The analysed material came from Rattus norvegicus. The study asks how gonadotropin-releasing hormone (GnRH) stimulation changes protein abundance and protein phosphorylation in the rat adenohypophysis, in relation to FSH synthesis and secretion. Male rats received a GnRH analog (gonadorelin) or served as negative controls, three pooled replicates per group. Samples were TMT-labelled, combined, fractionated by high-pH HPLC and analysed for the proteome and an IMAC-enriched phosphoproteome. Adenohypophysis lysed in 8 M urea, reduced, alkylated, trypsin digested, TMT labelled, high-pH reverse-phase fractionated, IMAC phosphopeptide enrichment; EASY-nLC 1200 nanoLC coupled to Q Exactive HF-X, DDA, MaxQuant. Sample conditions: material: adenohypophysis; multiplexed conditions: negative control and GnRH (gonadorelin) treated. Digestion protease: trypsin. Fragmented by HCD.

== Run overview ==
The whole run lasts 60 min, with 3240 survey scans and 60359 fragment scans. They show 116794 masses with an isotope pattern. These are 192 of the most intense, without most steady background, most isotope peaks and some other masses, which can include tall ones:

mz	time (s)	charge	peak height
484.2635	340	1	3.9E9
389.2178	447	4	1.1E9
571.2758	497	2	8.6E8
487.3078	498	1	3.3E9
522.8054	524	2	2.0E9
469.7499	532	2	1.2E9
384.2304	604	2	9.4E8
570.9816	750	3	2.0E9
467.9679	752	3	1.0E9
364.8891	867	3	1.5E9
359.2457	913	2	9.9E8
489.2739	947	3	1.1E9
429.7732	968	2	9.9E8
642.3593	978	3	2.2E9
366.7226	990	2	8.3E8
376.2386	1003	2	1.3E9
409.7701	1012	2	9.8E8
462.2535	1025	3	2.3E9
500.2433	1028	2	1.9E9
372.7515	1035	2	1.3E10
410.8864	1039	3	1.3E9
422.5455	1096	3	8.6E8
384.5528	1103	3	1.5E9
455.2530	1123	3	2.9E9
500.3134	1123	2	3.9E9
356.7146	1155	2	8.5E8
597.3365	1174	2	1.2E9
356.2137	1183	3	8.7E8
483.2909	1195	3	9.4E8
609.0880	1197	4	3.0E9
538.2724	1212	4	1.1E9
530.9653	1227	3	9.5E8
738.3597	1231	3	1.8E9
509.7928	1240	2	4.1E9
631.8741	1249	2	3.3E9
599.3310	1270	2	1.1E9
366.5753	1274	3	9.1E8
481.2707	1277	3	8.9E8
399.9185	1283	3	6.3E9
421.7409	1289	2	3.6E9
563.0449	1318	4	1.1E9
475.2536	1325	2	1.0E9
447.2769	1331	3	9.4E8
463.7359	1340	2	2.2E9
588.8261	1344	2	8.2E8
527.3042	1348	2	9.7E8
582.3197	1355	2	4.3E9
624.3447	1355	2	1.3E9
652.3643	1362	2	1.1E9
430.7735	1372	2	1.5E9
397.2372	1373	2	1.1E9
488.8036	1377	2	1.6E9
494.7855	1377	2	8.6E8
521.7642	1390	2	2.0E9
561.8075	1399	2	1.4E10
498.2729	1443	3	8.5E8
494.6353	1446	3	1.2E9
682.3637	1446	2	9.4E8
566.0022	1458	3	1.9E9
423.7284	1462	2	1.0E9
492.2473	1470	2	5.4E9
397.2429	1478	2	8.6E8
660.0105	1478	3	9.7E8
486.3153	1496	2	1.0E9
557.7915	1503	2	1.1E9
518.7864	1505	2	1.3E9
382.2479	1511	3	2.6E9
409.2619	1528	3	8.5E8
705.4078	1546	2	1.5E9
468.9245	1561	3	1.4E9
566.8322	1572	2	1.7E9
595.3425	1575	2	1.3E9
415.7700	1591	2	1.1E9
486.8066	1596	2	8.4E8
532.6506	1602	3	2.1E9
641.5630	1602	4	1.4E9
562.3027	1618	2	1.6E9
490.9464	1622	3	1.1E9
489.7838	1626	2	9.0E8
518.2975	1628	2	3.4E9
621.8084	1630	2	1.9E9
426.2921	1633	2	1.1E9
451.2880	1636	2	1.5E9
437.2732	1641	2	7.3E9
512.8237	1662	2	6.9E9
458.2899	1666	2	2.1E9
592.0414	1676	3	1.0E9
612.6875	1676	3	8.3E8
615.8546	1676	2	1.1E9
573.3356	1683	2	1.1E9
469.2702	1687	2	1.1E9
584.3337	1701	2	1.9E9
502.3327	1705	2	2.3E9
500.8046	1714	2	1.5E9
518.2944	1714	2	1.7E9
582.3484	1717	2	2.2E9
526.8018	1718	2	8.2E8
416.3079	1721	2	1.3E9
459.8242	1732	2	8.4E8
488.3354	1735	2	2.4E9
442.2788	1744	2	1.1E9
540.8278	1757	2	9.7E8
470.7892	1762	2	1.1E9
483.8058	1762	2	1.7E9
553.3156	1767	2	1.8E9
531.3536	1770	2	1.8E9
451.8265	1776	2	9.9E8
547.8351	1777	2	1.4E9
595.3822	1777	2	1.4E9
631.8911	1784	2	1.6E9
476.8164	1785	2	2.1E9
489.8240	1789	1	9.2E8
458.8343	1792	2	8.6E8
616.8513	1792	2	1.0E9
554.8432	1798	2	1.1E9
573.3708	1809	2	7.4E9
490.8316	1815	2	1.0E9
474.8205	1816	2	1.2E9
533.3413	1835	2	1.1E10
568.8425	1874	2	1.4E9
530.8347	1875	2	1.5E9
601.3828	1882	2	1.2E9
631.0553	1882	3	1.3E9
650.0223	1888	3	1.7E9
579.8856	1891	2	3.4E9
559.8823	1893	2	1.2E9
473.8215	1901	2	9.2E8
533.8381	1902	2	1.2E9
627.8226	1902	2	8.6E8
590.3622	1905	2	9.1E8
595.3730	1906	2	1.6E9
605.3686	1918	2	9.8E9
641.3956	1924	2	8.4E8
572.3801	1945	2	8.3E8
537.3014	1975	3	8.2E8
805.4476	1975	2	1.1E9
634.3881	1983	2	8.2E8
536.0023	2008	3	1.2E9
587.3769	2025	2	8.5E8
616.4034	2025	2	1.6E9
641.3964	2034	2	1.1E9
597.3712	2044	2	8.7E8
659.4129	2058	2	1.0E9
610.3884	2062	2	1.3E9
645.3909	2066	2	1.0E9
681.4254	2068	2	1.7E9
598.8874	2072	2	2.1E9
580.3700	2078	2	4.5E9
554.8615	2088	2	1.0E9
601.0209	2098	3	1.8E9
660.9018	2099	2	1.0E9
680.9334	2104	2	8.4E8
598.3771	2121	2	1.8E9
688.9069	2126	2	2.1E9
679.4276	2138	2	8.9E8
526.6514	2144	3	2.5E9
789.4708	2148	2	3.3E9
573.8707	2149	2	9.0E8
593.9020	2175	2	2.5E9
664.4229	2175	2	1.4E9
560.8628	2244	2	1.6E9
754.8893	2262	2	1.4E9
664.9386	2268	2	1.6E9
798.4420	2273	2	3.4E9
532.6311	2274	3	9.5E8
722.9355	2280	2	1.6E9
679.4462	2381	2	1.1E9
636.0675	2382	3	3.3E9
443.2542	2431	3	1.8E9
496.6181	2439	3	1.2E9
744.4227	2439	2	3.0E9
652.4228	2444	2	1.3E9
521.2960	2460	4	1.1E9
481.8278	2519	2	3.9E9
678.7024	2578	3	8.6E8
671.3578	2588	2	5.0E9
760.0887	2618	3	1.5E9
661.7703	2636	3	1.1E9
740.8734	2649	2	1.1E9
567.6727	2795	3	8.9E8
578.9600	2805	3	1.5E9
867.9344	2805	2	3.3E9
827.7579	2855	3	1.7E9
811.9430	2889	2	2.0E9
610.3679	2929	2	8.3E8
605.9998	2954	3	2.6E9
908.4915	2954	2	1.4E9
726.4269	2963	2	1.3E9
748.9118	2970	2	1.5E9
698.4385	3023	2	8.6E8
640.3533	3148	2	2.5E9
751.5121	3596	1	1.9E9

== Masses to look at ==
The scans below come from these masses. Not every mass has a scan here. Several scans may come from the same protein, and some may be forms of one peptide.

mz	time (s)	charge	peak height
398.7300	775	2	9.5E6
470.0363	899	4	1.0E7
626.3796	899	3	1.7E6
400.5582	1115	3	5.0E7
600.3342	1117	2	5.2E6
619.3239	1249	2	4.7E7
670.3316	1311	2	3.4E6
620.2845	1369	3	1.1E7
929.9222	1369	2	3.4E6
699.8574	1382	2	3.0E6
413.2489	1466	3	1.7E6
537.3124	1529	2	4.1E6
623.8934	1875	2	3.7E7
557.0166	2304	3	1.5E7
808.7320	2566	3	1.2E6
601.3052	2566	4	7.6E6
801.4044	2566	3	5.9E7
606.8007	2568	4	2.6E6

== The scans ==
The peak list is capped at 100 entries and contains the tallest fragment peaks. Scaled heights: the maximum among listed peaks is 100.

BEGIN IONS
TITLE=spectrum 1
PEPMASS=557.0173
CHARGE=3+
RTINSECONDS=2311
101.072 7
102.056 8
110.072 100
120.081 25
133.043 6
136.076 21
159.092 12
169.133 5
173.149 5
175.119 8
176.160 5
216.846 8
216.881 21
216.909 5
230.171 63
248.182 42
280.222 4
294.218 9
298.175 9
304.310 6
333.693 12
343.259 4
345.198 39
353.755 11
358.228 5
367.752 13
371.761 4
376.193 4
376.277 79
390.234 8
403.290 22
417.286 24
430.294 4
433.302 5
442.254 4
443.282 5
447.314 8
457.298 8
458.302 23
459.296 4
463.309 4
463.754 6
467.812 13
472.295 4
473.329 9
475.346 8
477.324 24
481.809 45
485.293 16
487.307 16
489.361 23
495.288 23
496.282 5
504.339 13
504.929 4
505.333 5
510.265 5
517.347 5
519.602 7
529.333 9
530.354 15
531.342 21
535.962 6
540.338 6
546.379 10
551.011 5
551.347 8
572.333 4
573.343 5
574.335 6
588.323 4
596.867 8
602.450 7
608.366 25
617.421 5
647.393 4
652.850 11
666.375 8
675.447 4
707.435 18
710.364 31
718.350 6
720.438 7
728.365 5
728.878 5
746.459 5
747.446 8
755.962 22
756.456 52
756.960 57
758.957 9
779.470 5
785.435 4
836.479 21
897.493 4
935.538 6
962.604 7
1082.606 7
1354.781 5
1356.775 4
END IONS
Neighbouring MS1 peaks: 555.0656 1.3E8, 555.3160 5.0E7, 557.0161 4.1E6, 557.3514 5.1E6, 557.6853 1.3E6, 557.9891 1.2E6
Fragment ions: 376.277 = y1 +K(tmt) | 477.324 = y2 +T | 608.366 = y3 +M | 707.435 = y4 +V | 836.479 = y5 +E | 935.538 = y6 +V | 1082.606 = y7 +F | 294.218 = b1++ +(tmt)-K(tmt) | 367.752 = b2++ +F | 417.286 = b3++ +V | 962.604 = b4 +E | 481.809 = b4++ | 531.342 = b5++ +V | 596.867 = b6++ +M | 647.393 = b7++ +T | 551.011 = prec-H2O+++ | 551.347 = prec-NH3+++ | 102.056 = imm(E) | 120.081 = imm(F) | 230.171 = cleaved tag
Top hit: (tmt)-K(tmt)FVEVMTK(tmt)
Reliability: 99%
Protein: Syntaxin-3 (Stx3, Q08849)

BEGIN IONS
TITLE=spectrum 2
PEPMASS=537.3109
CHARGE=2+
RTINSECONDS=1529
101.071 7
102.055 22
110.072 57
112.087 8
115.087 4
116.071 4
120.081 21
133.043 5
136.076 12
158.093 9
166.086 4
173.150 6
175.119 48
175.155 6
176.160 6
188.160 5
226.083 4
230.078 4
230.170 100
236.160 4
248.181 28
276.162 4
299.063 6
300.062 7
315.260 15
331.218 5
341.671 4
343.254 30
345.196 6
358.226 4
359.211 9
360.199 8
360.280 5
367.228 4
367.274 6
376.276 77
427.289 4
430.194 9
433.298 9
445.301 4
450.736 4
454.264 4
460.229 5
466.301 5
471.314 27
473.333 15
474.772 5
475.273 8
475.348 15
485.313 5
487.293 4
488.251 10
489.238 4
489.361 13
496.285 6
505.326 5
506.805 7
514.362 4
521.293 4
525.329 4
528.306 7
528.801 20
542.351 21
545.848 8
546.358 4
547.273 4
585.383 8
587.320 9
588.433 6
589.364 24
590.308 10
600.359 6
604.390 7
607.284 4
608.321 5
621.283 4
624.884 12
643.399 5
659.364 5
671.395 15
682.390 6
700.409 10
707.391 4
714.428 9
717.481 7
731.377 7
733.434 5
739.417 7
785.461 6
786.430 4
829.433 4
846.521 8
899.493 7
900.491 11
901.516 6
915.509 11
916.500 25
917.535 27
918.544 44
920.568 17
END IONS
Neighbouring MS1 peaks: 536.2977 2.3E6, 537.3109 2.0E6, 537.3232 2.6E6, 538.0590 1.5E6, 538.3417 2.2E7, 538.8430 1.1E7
Fragment ions: 175.119 = y1 +R | 360.199 = y3 +AN | 489.238 = y4 +E | 731.377 = y6 +LE | 343.254 = b1 +(tmt)-L | 585.383 = b3 +LE | 714.428 = b4 +E | 785.461 = b5 +A | 899.493 = b6 +N | 158.093 = y1-NH3 | 315.260 = a1 | 528.306 = prec-H2O++ | 528.801 = prec-NH3++ | 102.055 = imm(E) | 112.087 = imm(R-NH3) | 230.170 = cleaved tag
Top hit: (tmt)-LLEEANR
Reliability: 95%
Protein: FYVE, RhoGEF and PH domain-containing protein 4 (Fgd4, O88387)
Probable second peptide in the scan: (tmt)-LQAENDASK(tmt)EEVK(tmt) (4+), giving 376.276 = y1 | 471.314 = b2 | 475.348 = y2 | 542.351 = b3 | 604.390 = y3 | 671.395 = b4 | 733.434 = y4

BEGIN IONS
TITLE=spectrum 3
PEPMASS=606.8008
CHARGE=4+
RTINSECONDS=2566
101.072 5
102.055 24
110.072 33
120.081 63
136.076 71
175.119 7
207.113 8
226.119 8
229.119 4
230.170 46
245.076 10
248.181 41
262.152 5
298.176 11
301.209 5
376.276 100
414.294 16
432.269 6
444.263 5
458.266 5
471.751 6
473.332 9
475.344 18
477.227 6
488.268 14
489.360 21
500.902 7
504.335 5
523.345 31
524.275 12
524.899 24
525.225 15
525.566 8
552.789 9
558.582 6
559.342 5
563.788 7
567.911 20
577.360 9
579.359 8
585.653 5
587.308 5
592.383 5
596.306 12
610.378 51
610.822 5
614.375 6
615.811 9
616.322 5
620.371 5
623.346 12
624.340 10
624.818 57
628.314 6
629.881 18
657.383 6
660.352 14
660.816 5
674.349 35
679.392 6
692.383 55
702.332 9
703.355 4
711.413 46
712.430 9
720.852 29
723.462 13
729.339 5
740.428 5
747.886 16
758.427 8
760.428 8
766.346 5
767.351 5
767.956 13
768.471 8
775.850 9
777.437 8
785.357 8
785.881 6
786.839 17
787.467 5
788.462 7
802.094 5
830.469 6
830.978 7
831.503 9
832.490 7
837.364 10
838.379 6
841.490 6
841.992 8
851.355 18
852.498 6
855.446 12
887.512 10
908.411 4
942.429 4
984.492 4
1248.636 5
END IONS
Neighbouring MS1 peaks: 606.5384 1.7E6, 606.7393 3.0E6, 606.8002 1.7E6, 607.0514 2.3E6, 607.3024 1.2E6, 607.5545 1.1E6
Fragment ions: 376.276 = y1 +K(tmt) | 523.345 = y2 +F | 610.378 = y3 +S | 723.462 = y4 +L | 852.498 = y5 +E | 552.789 = y7++ +HD | 628.314 = y8++ +E(na) | 720.852 = y10++ +GQ | 301.209 = b1 +(tmt)-A | 414.294 = b2 +L | 577.360 = b3 +Y | 692.383 = b4 +D | 855.446 = b5 +Y | 984.492 = b6 +E | 729.339 = b10++ | 786.839 = b11++ +D | 851.355 = b12++ +E | 559.342 = b3-H2O | 942.429 = b14-H2O++ | 245.076 = int. DE | 101.072 = imm(Q) | 102.055 = imm(E) | 110.072 = imm(H) | 120.081 = imm(F) | 136.076 = imm(Y) | 230.170 = cleaved tag
Top hit: (tmt)-ALYDYEGQEHDELSFK(tmt), carrying a sodium ion in place of a proton (+21.982 Da) at an undetermined site
Reliability: 90%
Protein: Protein kinase C and casein kinase substrate in neurons 2 protein (Pacsin2, Q9QY17)

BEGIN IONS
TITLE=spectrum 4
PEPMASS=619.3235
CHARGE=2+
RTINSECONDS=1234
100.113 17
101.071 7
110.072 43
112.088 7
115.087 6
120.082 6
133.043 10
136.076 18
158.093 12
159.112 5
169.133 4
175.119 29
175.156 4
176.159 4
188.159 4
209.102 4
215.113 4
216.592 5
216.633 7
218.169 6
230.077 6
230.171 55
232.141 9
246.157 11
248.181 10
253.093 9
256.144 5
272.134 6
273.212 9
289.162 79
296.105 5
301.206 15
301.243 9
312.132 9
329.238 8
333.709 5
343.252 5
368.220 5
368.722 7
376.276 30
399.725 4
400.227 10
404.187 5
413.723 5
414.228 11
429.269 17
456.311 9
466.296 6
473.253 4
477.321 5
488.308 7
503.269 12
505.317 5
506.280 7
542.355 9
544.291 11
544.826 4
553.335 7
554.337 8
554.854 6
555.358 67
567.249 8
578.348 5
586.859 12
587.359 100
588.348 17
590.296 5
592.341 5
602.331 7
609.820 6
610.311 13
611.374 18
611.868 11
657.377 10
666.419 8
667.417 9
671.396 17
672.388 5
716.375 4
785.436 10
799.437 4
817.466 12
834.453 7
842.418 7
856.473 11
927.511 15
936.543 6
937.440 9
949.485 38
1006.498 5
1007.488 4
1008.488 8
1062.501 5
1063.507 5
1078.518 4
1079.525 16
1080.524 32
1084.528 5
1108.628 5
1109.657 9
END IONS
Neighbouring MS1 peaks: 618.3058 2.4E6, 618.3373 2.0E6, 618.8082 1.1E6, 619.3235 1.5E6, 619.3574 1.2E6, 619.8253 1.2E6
Fragment ions: 175.119 = y1 +R | 232.141 = y2 +G | 289.162 = y3 +G | 404.187 = y4 +D | 567.249 = y5 +Y | 937.440 = y8 +QLE | 301.206 = b1 +(tmt)-A | 429.269 = b2 +Q | 542.355 = b3 +L | 671.396 = b4 +E | 834.453 = b5 +Y | 949.485 = b6 +D | 1006.498 = b7 +G | 1063.507 = b8 +G | 158.093 = y1-NH3 | 215.113 = y2-NH3 | 272.134 = y3-NH3 | 273.212 = a1 | 610.311 = prec-H2O++ | 230.077 = int. DGG | 101.071 = imm(Q) | 112.088 = imm(R-NH3) | 136.076 = imm(Y) | 230.171 = cleaved tag
Top hit: (tmt)-AQLEYDGGR
Reliability: 99%
Protein: FYVE, RhoGEF and PH domain-containing protein 4 (Fgd4, O88387)

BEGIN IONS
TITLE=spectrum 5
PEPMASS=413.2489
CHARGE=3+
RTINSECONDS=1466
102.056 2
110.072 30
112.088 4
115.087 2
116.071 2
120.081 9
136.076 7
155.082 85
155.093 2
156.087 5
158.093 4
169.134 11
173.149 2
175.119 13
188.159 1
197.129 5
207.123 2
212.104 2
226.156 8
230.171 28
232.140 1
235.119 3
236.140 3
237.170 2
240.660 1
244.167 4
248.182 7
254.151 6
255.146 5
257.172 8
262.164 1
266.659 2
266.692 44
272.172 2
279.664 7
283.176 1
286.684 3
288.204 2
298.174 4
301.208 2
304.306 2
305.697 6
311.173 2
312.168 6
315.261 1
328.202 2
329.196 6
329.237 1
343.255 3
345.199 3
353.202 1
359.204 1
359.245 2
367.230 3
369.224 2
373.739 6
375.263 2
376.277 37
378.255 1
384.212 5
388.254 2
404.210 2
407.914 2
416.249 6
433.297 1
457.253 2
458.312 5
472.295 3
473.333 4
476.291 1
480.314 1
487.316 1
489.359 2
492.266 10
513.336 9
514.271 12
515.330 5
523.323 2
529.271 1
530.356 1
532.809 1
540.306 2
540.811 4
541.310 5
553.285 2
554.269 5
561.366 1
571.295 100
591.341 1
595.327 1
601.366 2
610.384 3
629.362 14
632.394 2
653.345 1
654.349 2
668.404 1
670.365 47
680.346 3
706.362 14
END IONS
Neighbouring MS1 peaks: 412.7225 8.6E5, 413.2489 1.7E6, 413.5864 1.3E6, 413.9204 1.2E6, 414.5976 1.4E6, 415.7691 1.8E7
Fragment ions: 376.277 = y1 +K(tmt) | 473.333 = y2 +P | 237.170 = y2++ | 610.384 = y3 +H | 305.697 = y3++ | 345.199 = b1 +(tmt)-D | 529.271 = b3 +SP | 359.245 = y1-NH3 | 110.072 = imm(H) | 230.171 = cleaved tag
Top hit: (tmt)-DSPVHPK(tmt)
Reliability: 80%
Protein: Jouberin (Ahi1, Q6DTM3), if the peptide is right

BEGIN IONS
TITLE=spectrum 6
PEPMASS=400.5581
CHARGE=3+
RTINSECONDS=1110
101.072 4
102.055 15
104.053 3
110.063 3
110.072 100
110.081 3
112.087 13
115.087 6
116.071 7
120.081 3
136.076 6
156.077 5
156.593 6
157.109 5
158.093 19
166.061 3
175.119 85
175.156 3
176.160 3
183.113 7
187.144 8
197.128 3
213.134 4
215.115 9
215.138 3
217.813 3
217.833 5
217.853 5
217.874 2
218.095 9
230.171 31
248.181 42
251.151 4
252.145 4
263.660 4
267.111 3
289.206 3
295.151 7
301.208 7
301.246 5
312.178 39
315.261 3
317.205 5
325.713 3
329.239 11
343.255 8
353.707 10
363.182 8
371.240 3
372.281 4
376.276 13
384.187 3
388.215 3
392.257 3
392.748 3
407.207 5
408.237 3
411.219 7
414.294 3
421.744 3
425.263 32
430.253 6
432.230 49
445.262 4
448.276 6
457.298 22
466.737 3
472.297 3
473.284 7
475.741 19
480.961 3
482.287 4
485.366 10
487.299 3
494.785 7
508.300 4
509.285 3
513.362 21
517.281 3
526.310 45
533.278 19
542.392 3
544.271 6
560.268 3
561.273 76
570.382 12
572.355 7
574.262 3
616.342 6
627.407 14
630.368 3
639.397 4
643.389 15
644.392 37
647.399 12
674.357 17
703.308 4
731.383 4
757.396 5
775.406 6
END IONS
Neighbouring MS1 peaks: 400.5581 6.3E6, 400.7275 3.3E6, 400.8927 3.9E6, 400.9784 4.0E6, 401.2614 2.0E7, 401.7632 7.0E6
Fragment ions: 175.119 = y1 +R | 312.178 = y2 +H | 156.593 = y2++ | 425.263 = y3 +I | 213.134 = y3++ | 526.310 = y4 +T | 263.660 = y4++ | 639.397 = y5 +L | 317.205 = b1 +(tmt)-S | 432.230 = b2 +D | 561.273 = b3 +E | 674.357 = b4 +L | 775.406 = b5 +T | 157.109 = y1-H2O | 158.093 = y1-NH3 | 295.151 = y2-NH3 | 408.237 = y3-NH3 | 508.300 = y4-H2O | 509.285 = y4-NH3 | 757.396 = b5-H2O | 289.206 = a1 | 533.278 = a3 | 187.144 = int. LT-CO | 197.128 = int. LT-H2O | 215.138 = int. LT | 251.151 = int. IH | 102.055 = imm(E) | 110.072 = imm(H) | 112.087 = imm(R-NH3) | 230.171 = cleaved tag
Top hit: (tmt)-SDELTIHR
Reliability: 99%
Protein: Jouberin (Ahi1, Q6DTM3)

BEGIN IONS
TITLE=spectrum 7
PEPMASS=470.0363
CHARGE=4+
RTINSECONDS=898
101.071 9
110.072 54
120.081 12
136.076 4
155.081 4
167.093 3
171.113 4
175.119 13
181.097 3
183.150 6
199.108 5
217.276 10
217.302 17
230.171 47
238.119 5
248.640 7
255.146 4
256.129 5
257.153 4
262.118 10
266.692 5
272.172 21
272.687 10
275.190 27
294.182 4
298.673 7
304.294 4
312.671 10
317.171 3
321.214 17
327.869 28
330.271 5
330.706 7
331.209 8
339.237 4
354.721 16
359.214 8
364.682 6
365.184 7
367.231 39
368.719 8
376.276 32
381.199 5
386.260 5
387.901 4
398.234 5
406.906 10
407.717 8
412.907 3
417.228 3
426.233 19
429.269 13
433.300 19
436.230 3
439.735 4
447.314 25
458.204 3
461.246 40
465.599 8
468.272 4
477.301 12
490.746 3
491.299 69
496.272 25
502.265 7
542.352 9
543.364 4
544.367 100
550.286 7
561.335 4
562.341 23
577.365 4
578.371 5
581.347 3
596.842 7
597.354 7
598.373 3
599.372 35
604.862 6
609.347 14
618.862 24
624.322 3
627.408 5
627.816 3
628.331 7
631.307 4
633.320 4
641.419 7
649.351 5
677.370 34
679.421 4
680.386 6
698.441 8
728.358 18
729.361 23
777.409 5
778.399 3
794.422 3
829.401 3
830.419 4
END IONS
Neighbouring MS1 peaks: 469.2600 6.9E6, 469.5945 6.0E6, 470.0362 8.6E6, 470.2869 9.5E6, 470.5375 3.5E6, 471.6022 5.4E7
Fragment ions: 376.276 = y1 +K(tmt) | 447.314 = y2 +A | 544.367 = y3 +P | 272.687 = y3++ | 641.419 = y4 +P | 321.214 = y4++ | 698.441 = y5 +G | 627.408 = y8++ +K(tmt)PT | 359.214 = b1 +(tmt)-E | 496.272 = b2 +H | 248.640 = b2++ | 312.671 = b3++ +Q | 491.299 = b4++ +K(tmt) | 327.869 = b4+++ | 618.862 = b7++ +PTG | 412.907 = b7+++ | 581.347 = b6-H2O++ | 238.119 = int. PTG-H2O | 256.129 = int. PTG | 101.071 = imm(Q) | 110.072 = imm(H) | 230.171 = cleaved tag
Top hit: (tmt)-EHQK(tmt)PTGPPAK(tmt)
Reliability: 99%
Protein: Allograft inflammatory factor 1 (Aif1, P55009)
Probable second peptide in the scan: (tmt)-HPLTPETEPR (3+), giving 175.119 = y1 | 272.172 = y2 | 502.265 = y4 | 577.365 = b3 | 631.307 = y5 | 728.358 = y6 | 829.401 = y7

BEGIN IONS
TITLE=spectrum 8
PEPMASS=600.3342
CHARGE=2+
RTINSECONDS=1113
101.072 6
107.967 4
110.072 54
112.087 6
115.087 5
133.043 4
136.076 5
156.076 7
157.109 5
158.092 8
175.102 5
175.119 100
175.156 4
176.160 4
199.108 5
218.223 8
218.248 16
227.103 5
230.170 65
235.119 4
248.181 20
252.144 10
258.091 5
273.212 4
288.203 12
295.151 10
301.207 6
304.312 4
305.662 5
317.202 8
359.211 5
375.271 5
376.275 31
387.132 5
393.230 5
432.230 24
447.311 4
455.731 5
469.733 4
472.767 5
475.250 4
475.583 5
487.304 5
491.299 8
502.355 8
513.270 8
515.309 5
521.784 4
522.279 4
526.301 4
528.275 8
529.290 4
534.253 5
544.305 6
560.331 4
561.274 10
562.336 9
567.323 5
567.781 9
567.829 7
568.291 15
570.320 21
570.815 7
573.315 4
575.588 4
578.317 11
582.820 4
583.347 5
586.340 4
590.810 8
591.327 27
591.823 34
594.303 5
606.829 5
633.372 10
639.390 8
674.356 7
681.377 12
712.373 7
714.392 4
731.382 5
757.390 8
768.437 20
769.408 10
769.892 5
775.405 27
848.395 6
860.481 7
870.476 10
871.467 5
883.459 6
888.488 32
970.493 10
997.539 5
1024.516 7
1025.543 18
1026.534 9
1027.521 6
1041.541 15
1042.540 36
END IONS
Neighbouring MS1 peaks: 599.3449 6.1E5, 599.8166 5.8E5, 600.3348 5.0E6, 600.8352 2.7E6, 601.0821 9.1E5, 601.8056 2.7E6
Same neutral mass as scan 6, at another charge and at about the same time. Shared peaks include that scan's b1, b2, b3, b4, b5, y1 and y5.
Fragment ions: 175.119 = y1 +R | 639.390 = y5 | 768.437 = y6 +E | 883.459 = y7 +D | 317.202 = b1 +(tmt)-S | 432.230 = b2 +D | 561.274 = b3 +E | 674.356 = b4 +L | 775.405 = b5 +T | 888.488 = b6 +I | 1025.543 = b7 +H | 513.270 = b7++ | 157.109 = y1-H2O | 158.092 = y1-NH3 | 295.151 = y2-NH3 | 757.390 = b5-H2O | 870.476 = b6-H2O | 591.327 = prec-H2O++ | 591.823 = prec-NH3++ | 110.072 = imm(H) | 112.087 = imm(R-NH3) | 230.170 = cleaved tag
Top hit: (tmt)-SDELTIHR
Reliability: 99%
Protein: Jouberin (Ahi1, Q6DTM3)

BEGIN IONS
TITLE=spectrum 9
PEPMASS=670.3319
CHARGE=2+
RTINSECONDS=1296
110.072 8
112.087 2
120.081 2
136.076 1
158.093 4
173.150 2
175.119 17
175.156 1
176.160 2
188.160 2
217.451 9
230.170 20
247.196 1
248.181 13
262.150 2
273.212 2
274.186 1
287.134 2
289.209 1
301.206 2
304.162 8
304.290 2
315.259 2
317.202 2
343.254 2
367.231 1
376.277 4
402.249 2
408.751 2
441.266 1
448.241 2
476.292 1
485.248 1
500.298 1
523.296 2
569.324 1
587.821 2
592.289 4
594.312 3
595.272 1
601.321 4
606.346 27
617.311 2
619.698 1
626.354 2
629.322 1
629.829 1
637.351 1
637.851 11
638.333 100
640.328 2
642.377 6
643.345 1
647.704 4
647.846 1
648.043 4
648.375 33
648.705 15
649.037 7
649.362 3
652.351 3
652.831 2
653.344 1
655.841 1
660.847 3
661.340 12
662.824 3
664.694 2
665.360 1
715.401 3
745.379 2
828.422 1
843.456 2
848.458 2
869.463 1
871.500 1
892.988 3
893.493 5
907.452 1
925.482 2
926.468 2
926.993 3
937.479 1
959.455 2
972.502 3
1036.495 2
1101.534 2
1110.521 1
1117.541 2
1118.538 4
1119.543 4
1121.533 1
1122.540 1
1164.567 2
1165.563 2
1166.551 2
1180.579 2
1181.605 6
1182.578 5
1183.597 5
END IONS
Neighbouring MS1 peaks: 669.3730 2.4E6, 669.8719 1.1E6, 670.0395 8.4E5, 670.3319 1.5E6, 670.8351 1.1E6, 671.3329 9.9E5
Fragment ions: 175.119 = y1 +R | 304.162 = y2 +E | 745.379 = y6 | 317.202 = b1 +(tmt)-S | 448.241 = b2 +M | 595.272 = b3 +M(ox) | 907.452 = b6 +ALQ | 1036.495 = b7 +E | 158.093 = y1-NH3 | 287.134 = y2-NH3 | 828.422 = y7-CH4SO | 959.455 = y8-CH4SO | 715.401 = b5-CH4SO | 843.456 = b6-CH4SO | 972.502 = b7-CH4SO | 1101.534 = b8-CH4SO | 289.209 = a1 | 638.333 = prec-CH4SO++ | 112.087 = imm(R-NH3) | 230.170 = cleaved tag
Top hit: (tmt)-SMM(ox)ALQEER
Reliability: 85%
Protein: Jouberin (Ahi1, Q6DTM3)

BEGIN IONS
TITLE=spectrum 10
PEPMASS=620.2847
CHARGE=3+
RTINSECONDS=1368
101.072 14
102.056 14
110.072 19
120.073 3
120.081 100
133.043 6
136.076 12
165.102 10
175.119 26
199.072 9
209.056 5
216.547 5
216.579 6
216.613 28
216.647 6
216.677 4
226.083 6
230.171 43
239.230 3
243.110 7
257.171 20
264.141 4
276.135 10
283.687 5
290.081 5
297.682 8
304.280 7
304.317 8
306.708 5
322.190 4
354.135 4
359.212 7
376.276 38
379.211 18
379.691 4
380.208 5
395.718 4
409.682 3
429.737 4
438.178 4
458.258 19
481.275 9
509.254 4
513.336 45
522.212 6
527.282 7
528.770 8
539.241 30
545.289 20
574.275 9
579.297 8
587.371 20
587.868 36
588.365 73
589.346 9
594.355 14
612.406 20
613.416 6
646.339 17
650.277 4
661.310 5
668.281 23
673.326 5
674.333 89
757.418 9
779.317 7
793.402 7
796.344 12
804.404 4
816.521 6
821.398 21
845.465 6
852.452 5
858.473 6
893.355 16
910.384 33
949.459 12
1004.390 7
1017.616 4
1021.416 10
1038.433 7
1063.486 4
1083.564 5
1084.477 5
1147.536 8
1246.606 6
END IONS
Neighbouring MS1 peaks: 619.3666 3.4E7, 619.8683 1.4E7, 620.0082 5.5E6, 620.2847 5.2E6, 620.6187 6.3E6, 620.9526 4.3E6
Fragment ions: 175.119 = y1 +R | 322.190 = y2 +F | 379.211 = y3 +G | 539.241 = y4 +C(cam) | 668.281 = y5 +E | 796.344 = y6 +Q | 910.384 = y7 +N | 1038.433 = y8 +Q | 458.258 = b2 +(tmt)-NN | 545.289 = b3 +S | 674.333 = b4 +E | 821.398 = b5 +F | 949.459 = b6 +Q | 1063.486 = b7 +N | 522.212 = y4-NH3 | 650.277 = y5-H2O | 779.317 = y6-NH3 | 893.355 = y7-NH3 | 1021.416 = y8-NH3 | 527.282 = b3-H2O | 646.339 = a4 | 793.402 = a5 | 101.072 = imm(Q) | 102.056 = imm(E) | 120.081 = imm(F) | 133.043 = imm(C(cam)) | 230.171 = cleaved tag
Top hit: (tmt)-NNSEFQNQEC(cam)GFR
Reliability: 99%
Protein: Jouberin (Ahi1, Q6DTM3)
Probable second peptide in the scan: (tmt)-HNLYTC(cam)EVVHK(tmt) (3+), giving 376.276 = y1 | 481.275 = b2 | 513.336 = y2 | 594.355 = b3 | 612.406 = y3 | 757.418 = b4 | 858.473 = b5 | 1147.536 = b7 | 1246.606 = b8

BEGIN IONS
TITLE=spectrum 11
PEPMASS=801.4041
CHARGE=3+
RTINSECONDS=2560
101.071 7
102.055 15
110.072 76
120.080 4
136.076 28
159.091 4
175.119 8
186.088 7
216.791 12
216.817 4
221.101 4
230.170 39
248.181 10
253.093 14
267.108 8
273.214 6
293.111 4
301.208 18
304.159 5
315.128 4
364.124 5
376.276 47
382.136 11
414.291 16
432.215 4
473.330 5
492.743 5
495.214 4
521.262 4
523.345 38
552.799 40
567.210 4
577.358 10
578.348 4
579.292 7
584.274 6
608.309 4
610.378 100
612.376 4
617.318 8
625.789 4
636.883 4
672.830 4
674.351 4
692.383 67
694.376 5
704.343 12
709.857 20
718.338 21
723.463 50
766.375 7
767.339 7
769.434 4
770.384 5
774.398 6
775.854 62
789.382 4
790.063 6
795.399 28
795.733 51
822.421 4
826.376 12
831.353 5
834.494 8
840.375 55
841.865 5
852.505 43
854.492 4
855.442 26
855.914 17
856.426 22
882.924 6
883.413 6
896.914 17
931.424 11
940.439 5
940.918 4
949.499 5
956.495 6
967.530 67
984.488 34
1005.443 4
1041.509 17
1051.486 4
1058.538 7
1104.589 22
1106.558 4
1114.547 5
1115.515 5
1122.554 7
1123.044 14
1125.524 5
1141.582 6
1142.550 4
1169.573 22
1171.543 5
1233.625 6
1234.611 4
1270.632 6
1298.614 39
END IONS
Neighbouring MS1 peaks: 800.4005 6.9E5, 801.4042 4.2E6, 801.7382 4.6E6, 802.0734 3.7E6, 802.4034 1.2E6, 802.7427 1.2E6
Compared with scan 3, this peptide measures about 21.98 Da lighter. Recurring here: scan 3's b5, b6, y1, y2, y3, y4, y5 and y7++. Shifted by that mass, divided by the ion's charge: that scan's b10++ to 718.338, b11++ to 775.854, b12++ to 840.375, y8++ to 617.318, y10++ to 709.857.
Fragment ions: 376.276 = y1 +K(tmt) | 523.345 = y2 +F | 610.378 = y3 +S | 723.463 = y4 +L | 852.505 = y5 +E | 967.530 = y6 +D | 1104.589 = y7 +H | 552.799 = y7++ | 1233.625 = y8 +E | 617.318 = y8++ | 709.857 = y10++ +GQ | 855.914 = y12++ +YE | 301.208 = b1 +(tmt)-A | 414.291 = b2 +L | 577.358 = b3 +Y | 692.383 = b4 +D | 855.442 = b5 +Y | 984.488 = b6 +E | 1041.509 = b7 +G | 1169.573 = b8 +Q | 1298.614 = b9 +E | 718.338 = b10++ +H | 775.854 = b11++ +D | 840.375 = b12++ +E | 896.914 = b13++ +L | 940.439 = b14++ +S | 834.494 = y5-H2O | 608.309 = y8-H2O++ | 672.830 = y9-NH3++ | 767.339 = b11-NH3++ | 931.424 = b14-H2O++ | 1005.443 = b15-NH3++ | 273.214 = a1 | 956.495 = a6 | 795.399 = prec-H2O+++ | 795.733 = prec-NH3+++ | 186.088 = int. GQ | 253.093 = int. HD | 267.108 = int. EH | 315.128 = int. EGQ | 364.124 = int. EHD-H2O | 382.136 = int. EHD | 101.071 = imm(Q) | 102.055 = imm(E) | 110.072 = imm(H) | 120.080 = imm(F) | 136.076 = imm(Y) | 230.170 = cleaved tag
Top hit: (tmt)-ALYDYEGQEHDELSFK(tmt)
Reliability: 99%
Protein: Protein kinase C and casein kinase substrate in neurons 2 protein (Pacsin2, Q9QY17)

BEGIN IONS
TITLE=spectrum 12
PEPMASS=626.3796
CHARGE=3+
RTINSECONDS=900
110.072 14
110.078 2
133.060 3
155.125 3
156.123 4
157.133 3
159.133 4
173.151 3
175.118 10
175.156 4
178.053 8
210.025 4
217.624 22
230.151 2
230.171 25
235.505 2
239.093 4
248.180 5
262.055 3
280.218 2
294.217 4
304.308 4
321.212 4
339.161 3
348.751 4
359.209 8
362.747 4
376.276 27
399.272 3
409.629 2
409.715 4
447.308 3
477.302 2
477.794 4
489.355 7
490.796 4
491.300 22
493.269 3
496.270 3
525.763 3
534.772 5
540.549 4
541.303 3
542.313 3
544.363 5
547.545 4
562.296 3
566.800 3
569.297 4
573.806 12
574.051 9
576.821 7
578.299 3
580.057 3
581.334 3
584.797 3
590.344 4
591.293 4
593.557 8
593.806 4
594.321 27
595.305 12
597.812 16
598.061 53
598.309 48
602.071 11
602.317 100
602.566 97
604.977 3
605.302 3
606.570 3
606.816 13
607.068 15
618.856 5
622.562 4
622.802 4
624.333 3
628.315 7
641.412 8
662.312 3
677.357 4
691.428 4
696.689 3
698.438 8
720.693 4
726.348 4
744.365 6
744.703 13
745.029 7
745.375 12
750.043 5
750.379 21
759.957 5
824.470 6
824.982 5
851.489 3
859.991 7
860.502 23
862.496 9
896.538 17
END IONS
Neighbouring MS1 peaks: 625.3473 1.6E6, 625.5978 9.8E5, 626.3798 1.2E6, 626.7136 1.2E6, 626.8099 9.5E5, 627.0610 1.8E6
The same neutral mass as scan 7, in a different charge state and at about the same time. The peaks in common include scan 7's b4++, b7++, y1, y2, y3, y4, y4++ and y5.
Fragment ions: 376.276 = y1 +K(tmt) | 447.308 = y2 +A | 544.363 = y3 +P | 641.412 = y4 +P | 321.212 = y4++ | 698.438 = y5 +G | 896.538 = y7 +PT | 691.428 = y9++ +QK(tmt) | 759.957 = y10++ +H | 359.209 = b1 +(tmt)-E | 496.270 = b2 +H | 624.333 = b3 +Q | 491.300 = b4++ +K(tmt) | 590.344 = b6++ +PT | 618.856 = b7++ +G | 581.334 = b6-H2O++ | 110.072 = imm(H) | 230.171 = cleaved tag
Top hit: (tmt)-EHQK(tmt)PTGPPAK(tmt)
Reliability: 99%
Protein: Allograft inflammatory factor 1 (Aif1, P55009)

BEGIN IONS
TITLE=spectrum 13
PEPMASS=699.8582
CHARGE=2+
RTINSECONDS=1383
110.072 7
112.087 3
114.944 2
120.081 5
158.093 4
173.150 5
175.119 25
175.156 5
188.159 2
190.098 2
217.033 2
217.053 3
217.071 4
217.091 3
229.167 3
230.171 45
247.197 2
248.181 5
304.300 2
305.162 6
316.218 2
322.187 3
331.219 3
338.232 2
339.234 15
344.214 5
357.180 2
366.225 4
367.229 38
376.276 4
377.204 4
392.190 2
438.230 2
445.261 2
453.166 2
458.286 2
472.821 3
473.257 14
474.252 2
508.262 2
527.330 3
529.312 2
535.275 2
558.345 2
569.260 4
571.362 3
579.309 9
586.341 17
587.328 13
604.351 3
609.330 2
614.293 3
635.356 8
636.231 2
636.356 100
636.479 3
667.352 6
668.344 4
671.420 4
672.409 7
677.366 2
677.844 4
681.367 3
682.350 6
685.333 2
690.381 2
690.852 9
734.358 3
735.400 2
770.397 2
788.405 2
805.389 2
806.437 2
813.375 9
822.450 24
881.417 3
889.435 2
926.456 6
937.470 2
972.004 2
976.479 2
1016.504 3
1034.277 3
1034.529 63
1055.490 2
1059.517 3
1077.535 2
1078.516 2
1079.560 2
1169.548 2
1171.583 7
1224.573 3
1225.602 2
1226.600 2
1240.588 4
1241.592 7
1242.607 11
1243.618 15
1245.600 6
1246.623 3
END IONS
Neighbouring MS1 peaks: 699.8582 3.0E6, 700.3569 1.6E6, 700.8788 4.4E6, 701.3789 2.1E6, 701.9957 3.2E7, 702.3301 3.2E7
Fragment ions: 175.119 = y1 +R | 322.187 = y2 +F | 813.375 = y7 | 926.456 = y8 +I | 1055.490 = y9 +E | 344.214 = b1 +(tmt)-N | 473.257 = b2 +E | 586.341 = b3 +I | 788.405 = b5 +N(deam)S | 889.435 = b6 +T | 976.479 = b7 +S | 1077.535 = b8 +T | 1224.573 = b9 +F | 158.093 = y1-NH3 | 305.162 = y2-NH3 | 770.397 = b5-H2O | 1059.517 = b8-H2O | 316.218 = a1 | 445.261 = a2 | 558.345 = a3 | 690.852 = prec-H2O++ | 112.087 = imm(R-NH3) | 120.081 = imm(F) | 230.171 = cleaved tag
Top hit: (tmt)-NEIN(deam)STSTFR
Reliability: 90%
Protein: Jouberin (Ahi1, Q6DTM3)

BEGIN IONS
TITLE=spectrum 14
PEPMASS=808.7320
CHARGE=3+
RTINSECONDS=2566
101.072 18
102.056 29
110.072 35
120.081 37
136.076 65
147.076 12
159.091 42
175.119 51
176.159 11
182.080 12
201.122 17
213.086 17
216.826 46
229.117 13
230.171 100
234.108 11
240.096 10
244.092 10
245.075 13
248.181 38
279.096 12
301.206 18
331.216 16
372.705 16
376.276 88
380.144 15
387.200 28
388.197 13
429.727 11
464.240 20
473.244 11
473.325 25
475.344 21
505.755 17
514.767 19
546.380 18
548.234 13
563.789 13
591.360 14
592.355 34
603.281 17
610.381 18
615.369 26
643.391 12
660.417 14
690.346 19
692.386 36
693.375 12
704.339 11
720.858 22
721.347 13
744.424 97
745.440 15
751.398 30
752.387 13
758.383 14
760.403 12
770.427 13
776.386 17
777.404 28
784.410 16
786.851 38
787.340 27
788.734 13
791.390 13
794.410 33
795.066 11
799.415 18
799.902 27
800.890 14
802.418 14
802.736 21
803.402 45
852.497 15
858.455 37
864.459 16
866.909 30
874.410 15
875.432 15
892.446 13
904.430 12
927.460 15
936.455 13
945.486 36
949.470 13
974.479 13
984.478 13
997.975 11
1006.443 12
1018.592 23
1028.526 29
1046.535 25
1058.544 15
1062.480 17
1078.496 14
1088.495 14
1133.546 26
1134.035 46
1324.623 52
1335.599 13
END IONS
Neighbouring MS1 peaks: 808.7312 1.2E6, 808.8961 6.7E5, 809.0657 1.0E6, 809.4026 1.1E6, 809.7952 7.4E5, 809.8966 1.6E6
The same neutral mass and time as scan 3, whose b4, b6, b11++, y3, y5 and y10++ recur. So it is probably the same peptide, although on its own this scan gives no match.
Fragment ions: nothing assigned
Top hit: no peptide assigned

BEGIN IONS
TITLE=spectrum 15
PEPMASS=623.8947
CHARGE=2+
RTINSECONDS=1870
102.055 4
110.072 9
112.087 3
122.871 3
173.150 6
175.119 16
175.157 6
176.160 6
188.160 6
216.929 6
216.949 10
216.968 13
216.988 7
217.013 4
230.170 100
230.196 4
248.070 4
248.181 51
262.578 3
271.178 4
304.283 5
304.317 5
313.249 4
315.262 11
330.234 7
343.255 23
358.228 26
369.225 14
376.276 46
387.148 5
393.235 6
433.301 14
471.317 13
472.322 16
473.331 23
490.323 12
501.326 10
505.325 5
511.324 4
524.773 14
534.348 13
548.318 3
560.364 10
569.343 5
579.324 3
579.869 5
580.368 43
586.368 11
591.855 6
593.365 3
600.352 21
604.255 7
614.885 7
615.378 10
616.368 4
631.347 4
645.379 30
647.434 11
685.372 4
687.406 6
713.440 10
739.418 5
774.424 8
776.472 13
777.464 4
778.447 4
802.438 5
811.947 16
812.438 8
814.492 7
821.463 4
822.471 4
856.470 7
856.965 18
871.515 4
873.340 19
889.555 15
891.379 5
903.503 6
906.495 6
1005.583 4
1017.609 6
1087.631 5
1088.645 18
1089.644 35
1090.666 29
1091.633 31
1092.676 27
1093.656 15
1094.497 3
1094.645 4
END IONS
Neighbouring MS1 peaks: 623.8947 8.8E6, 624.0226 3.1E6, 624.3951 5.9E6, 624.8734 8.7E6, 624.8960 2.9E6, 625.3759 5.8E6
Fragment ions: 376.276 = y1 +K(tmt) | 433.301 = y2 +G | 534.348 = y3 +T | 647.434 = y4 +I | 776.472 = y5 +E | 889.555 = y6 +L | 358.228 = b1 +(tmt)-Q | 471.317 = b2 +L | 600.352 = b3 +E | 713.440 = b4 +I | 814.492 = b5 +T | 871.515 = b6 +G | 330.234 = a1 | 614.885 = prec-H2O++ | 615.378 = prec-NH3++ | 102.055 = imm(E) | 230.170 = cleaved tag
Top hit: (tmt)-QLEITGK(tmt)
Reliability: 99%
Protein: Syntaxin-3 (Stx3, Q08849)

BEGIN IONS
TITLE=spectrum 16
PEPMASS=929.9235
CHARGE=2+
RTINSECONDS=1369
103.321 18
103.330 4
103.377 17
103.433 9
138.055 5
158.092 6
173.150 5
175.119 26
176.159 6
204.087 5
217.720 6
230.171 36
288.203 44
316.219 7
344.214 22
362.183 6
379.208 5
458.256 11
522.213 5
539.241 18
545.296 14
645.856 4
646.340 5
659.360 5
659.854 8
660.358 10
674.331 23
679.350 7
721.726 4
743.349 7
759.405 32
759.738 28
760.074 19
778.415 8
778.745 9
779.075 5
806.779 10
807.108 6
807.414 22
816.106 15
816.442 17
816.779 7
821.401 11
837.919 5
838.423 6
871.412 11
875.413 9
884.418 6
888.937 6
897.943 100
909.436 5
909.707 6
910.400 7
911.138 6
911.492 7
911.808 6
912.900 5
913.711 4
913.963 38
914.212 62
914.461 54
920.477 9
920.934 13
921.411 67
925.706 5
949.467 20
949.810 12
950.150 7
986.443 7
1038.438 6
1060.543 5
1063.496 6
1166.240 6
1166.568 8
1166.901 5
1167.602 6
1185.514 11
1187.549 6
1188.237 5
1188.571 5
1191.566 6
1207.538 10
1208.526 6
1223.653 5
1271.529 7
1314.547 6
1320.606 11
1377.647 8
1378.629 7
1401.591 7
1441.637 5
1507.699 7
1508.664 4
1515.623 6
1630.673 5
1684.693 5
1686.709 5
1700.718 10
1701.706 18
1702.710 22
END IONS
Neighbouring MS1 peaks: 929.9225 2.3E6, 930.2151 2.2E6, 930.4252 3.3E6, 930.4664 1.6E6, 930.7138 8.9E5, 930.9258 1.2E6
The same neutral mass as scan 10, in a different charge state and at about the same time. Recurring here: scan 10's b5, b6, b7, y1, y3, y4, y7 and y8.
Fragment ions: 175.119 = y1 +R | 379.208 = y3 +GF | 539.241 = y4 +C(cam) | 910.400 = y7 +NQE | 1038.438 = y8 +Q | 1185.514 = y9 +F | 1314.547 = y10 +E | 1401.591 = y11 +S | 1515.623 = y12 +N | 344.214 = b1 +(tmt)-N | 458.256 = b2 +N | 545.296 = b3 +S | 674.331 = b4 +E | 821.401 = b5 +F | 949.467 = b6 +Q | 1063.496 = b7 +N | 1191.566 = b8 +Q | 1320.606 = b9 +E | 1684.693 = b12 +C(cam)GF | 158.092 = y1-NH3 | 362.183 = y3-NH3 | 522.213 = y4-NH3 | 316.219 = a1 | 646.340 = a4 | 920.934 = prec-H2O++ | 921.411 = prec-NH3++ | 230.171 = cleaved tag
Top hit: (tmt)-NNSEFQNQEC(cam)GFR
Reliability: 99%
Protein: Jouberin (Ahi1, Q6DTM3)

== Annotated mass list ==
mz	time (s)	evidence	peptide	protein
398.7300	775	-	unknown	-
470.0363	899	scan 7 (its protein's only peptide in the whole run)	(tmt)-EHQK(tmt)PTGPPAK(tmt)	Aif1 (rests on one peptide)
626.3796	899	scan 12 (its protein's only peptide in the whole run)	(tmt)-EHQK(tmt)PTGPPAK(tmt)	Aif1 (rests on one peptide)
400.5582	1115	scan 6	(tmt)-SDELTIHR	Ahi1
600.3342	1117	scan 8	(tmt)-SDELTIHR	Ahi1
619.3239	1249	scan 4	(tmt)-AQLEYDGGR	Fgd4
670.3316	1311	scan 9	(tmt)-SMM(ox)ALQEER	Ahi1
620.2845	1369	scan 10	(tmt)-NNSEFQNQEC(cam)GFR	Ahi1
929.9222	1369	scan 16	(tmt)-NNSEFQNQEC(cam)GFR	Ahi1
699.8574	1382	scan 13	(tmt)-NEIN(deam)STSTFR	Ahi1
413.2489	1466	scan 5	(tmt)-DSPVHPK(tmt) (uncertain)	Ahi1, if the peptide is right
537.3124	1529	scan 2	(tmt)-LLEEANR	Fgd4
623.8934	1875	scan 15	(tmt)-QLEITGK(tmt)	Stx3
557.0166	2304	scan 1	(tmt)-K(tmt)FVEVMTK(tmt)	Stx3
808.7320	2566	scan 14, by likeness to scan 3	(tmt)-ALYDYEGQEHDELSFK(tmt) + a sodium ion in place of a proton (+21.982 Da) (site open)	Pacsin2
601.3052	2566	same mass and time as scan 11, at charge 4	(tmt)-ALYDYEGQEHDELSFK(tmt)	Pacsin2
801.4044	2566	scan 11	(tmt)-ALYDYEGQEHDELSFK(tmt)	Pacsin2
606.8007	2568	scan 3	(tmt)-ALYDYEGQEHDELSFK(tmt) with a sodium ion in place of a proton (+21.982 Da); the site is not settled	Pacsin2

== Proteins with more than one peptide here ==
- Scans 1 and 15: 2 peptides of Syntaxin-3 (Stx3, Q08849). These scans cover residues 126-133 and 152-158 of its 289 residues.
- Scans 2 and 4: 2 peptides of FYVE, RhoGEF and PH domain-containing protein 4 (Fgd4, O88387). These scans cover residues 236-242 and 598-606 of its 766 residues.
- Scans 6, 8, 9, 10, 13 and 16: 4 peptides of Jouberin (Ahi1, Q6DTM3). These scans cover residues 311-323, 400-408, 534-543 and 919-926 of its 1047 residues. Scan 5 may belong here too.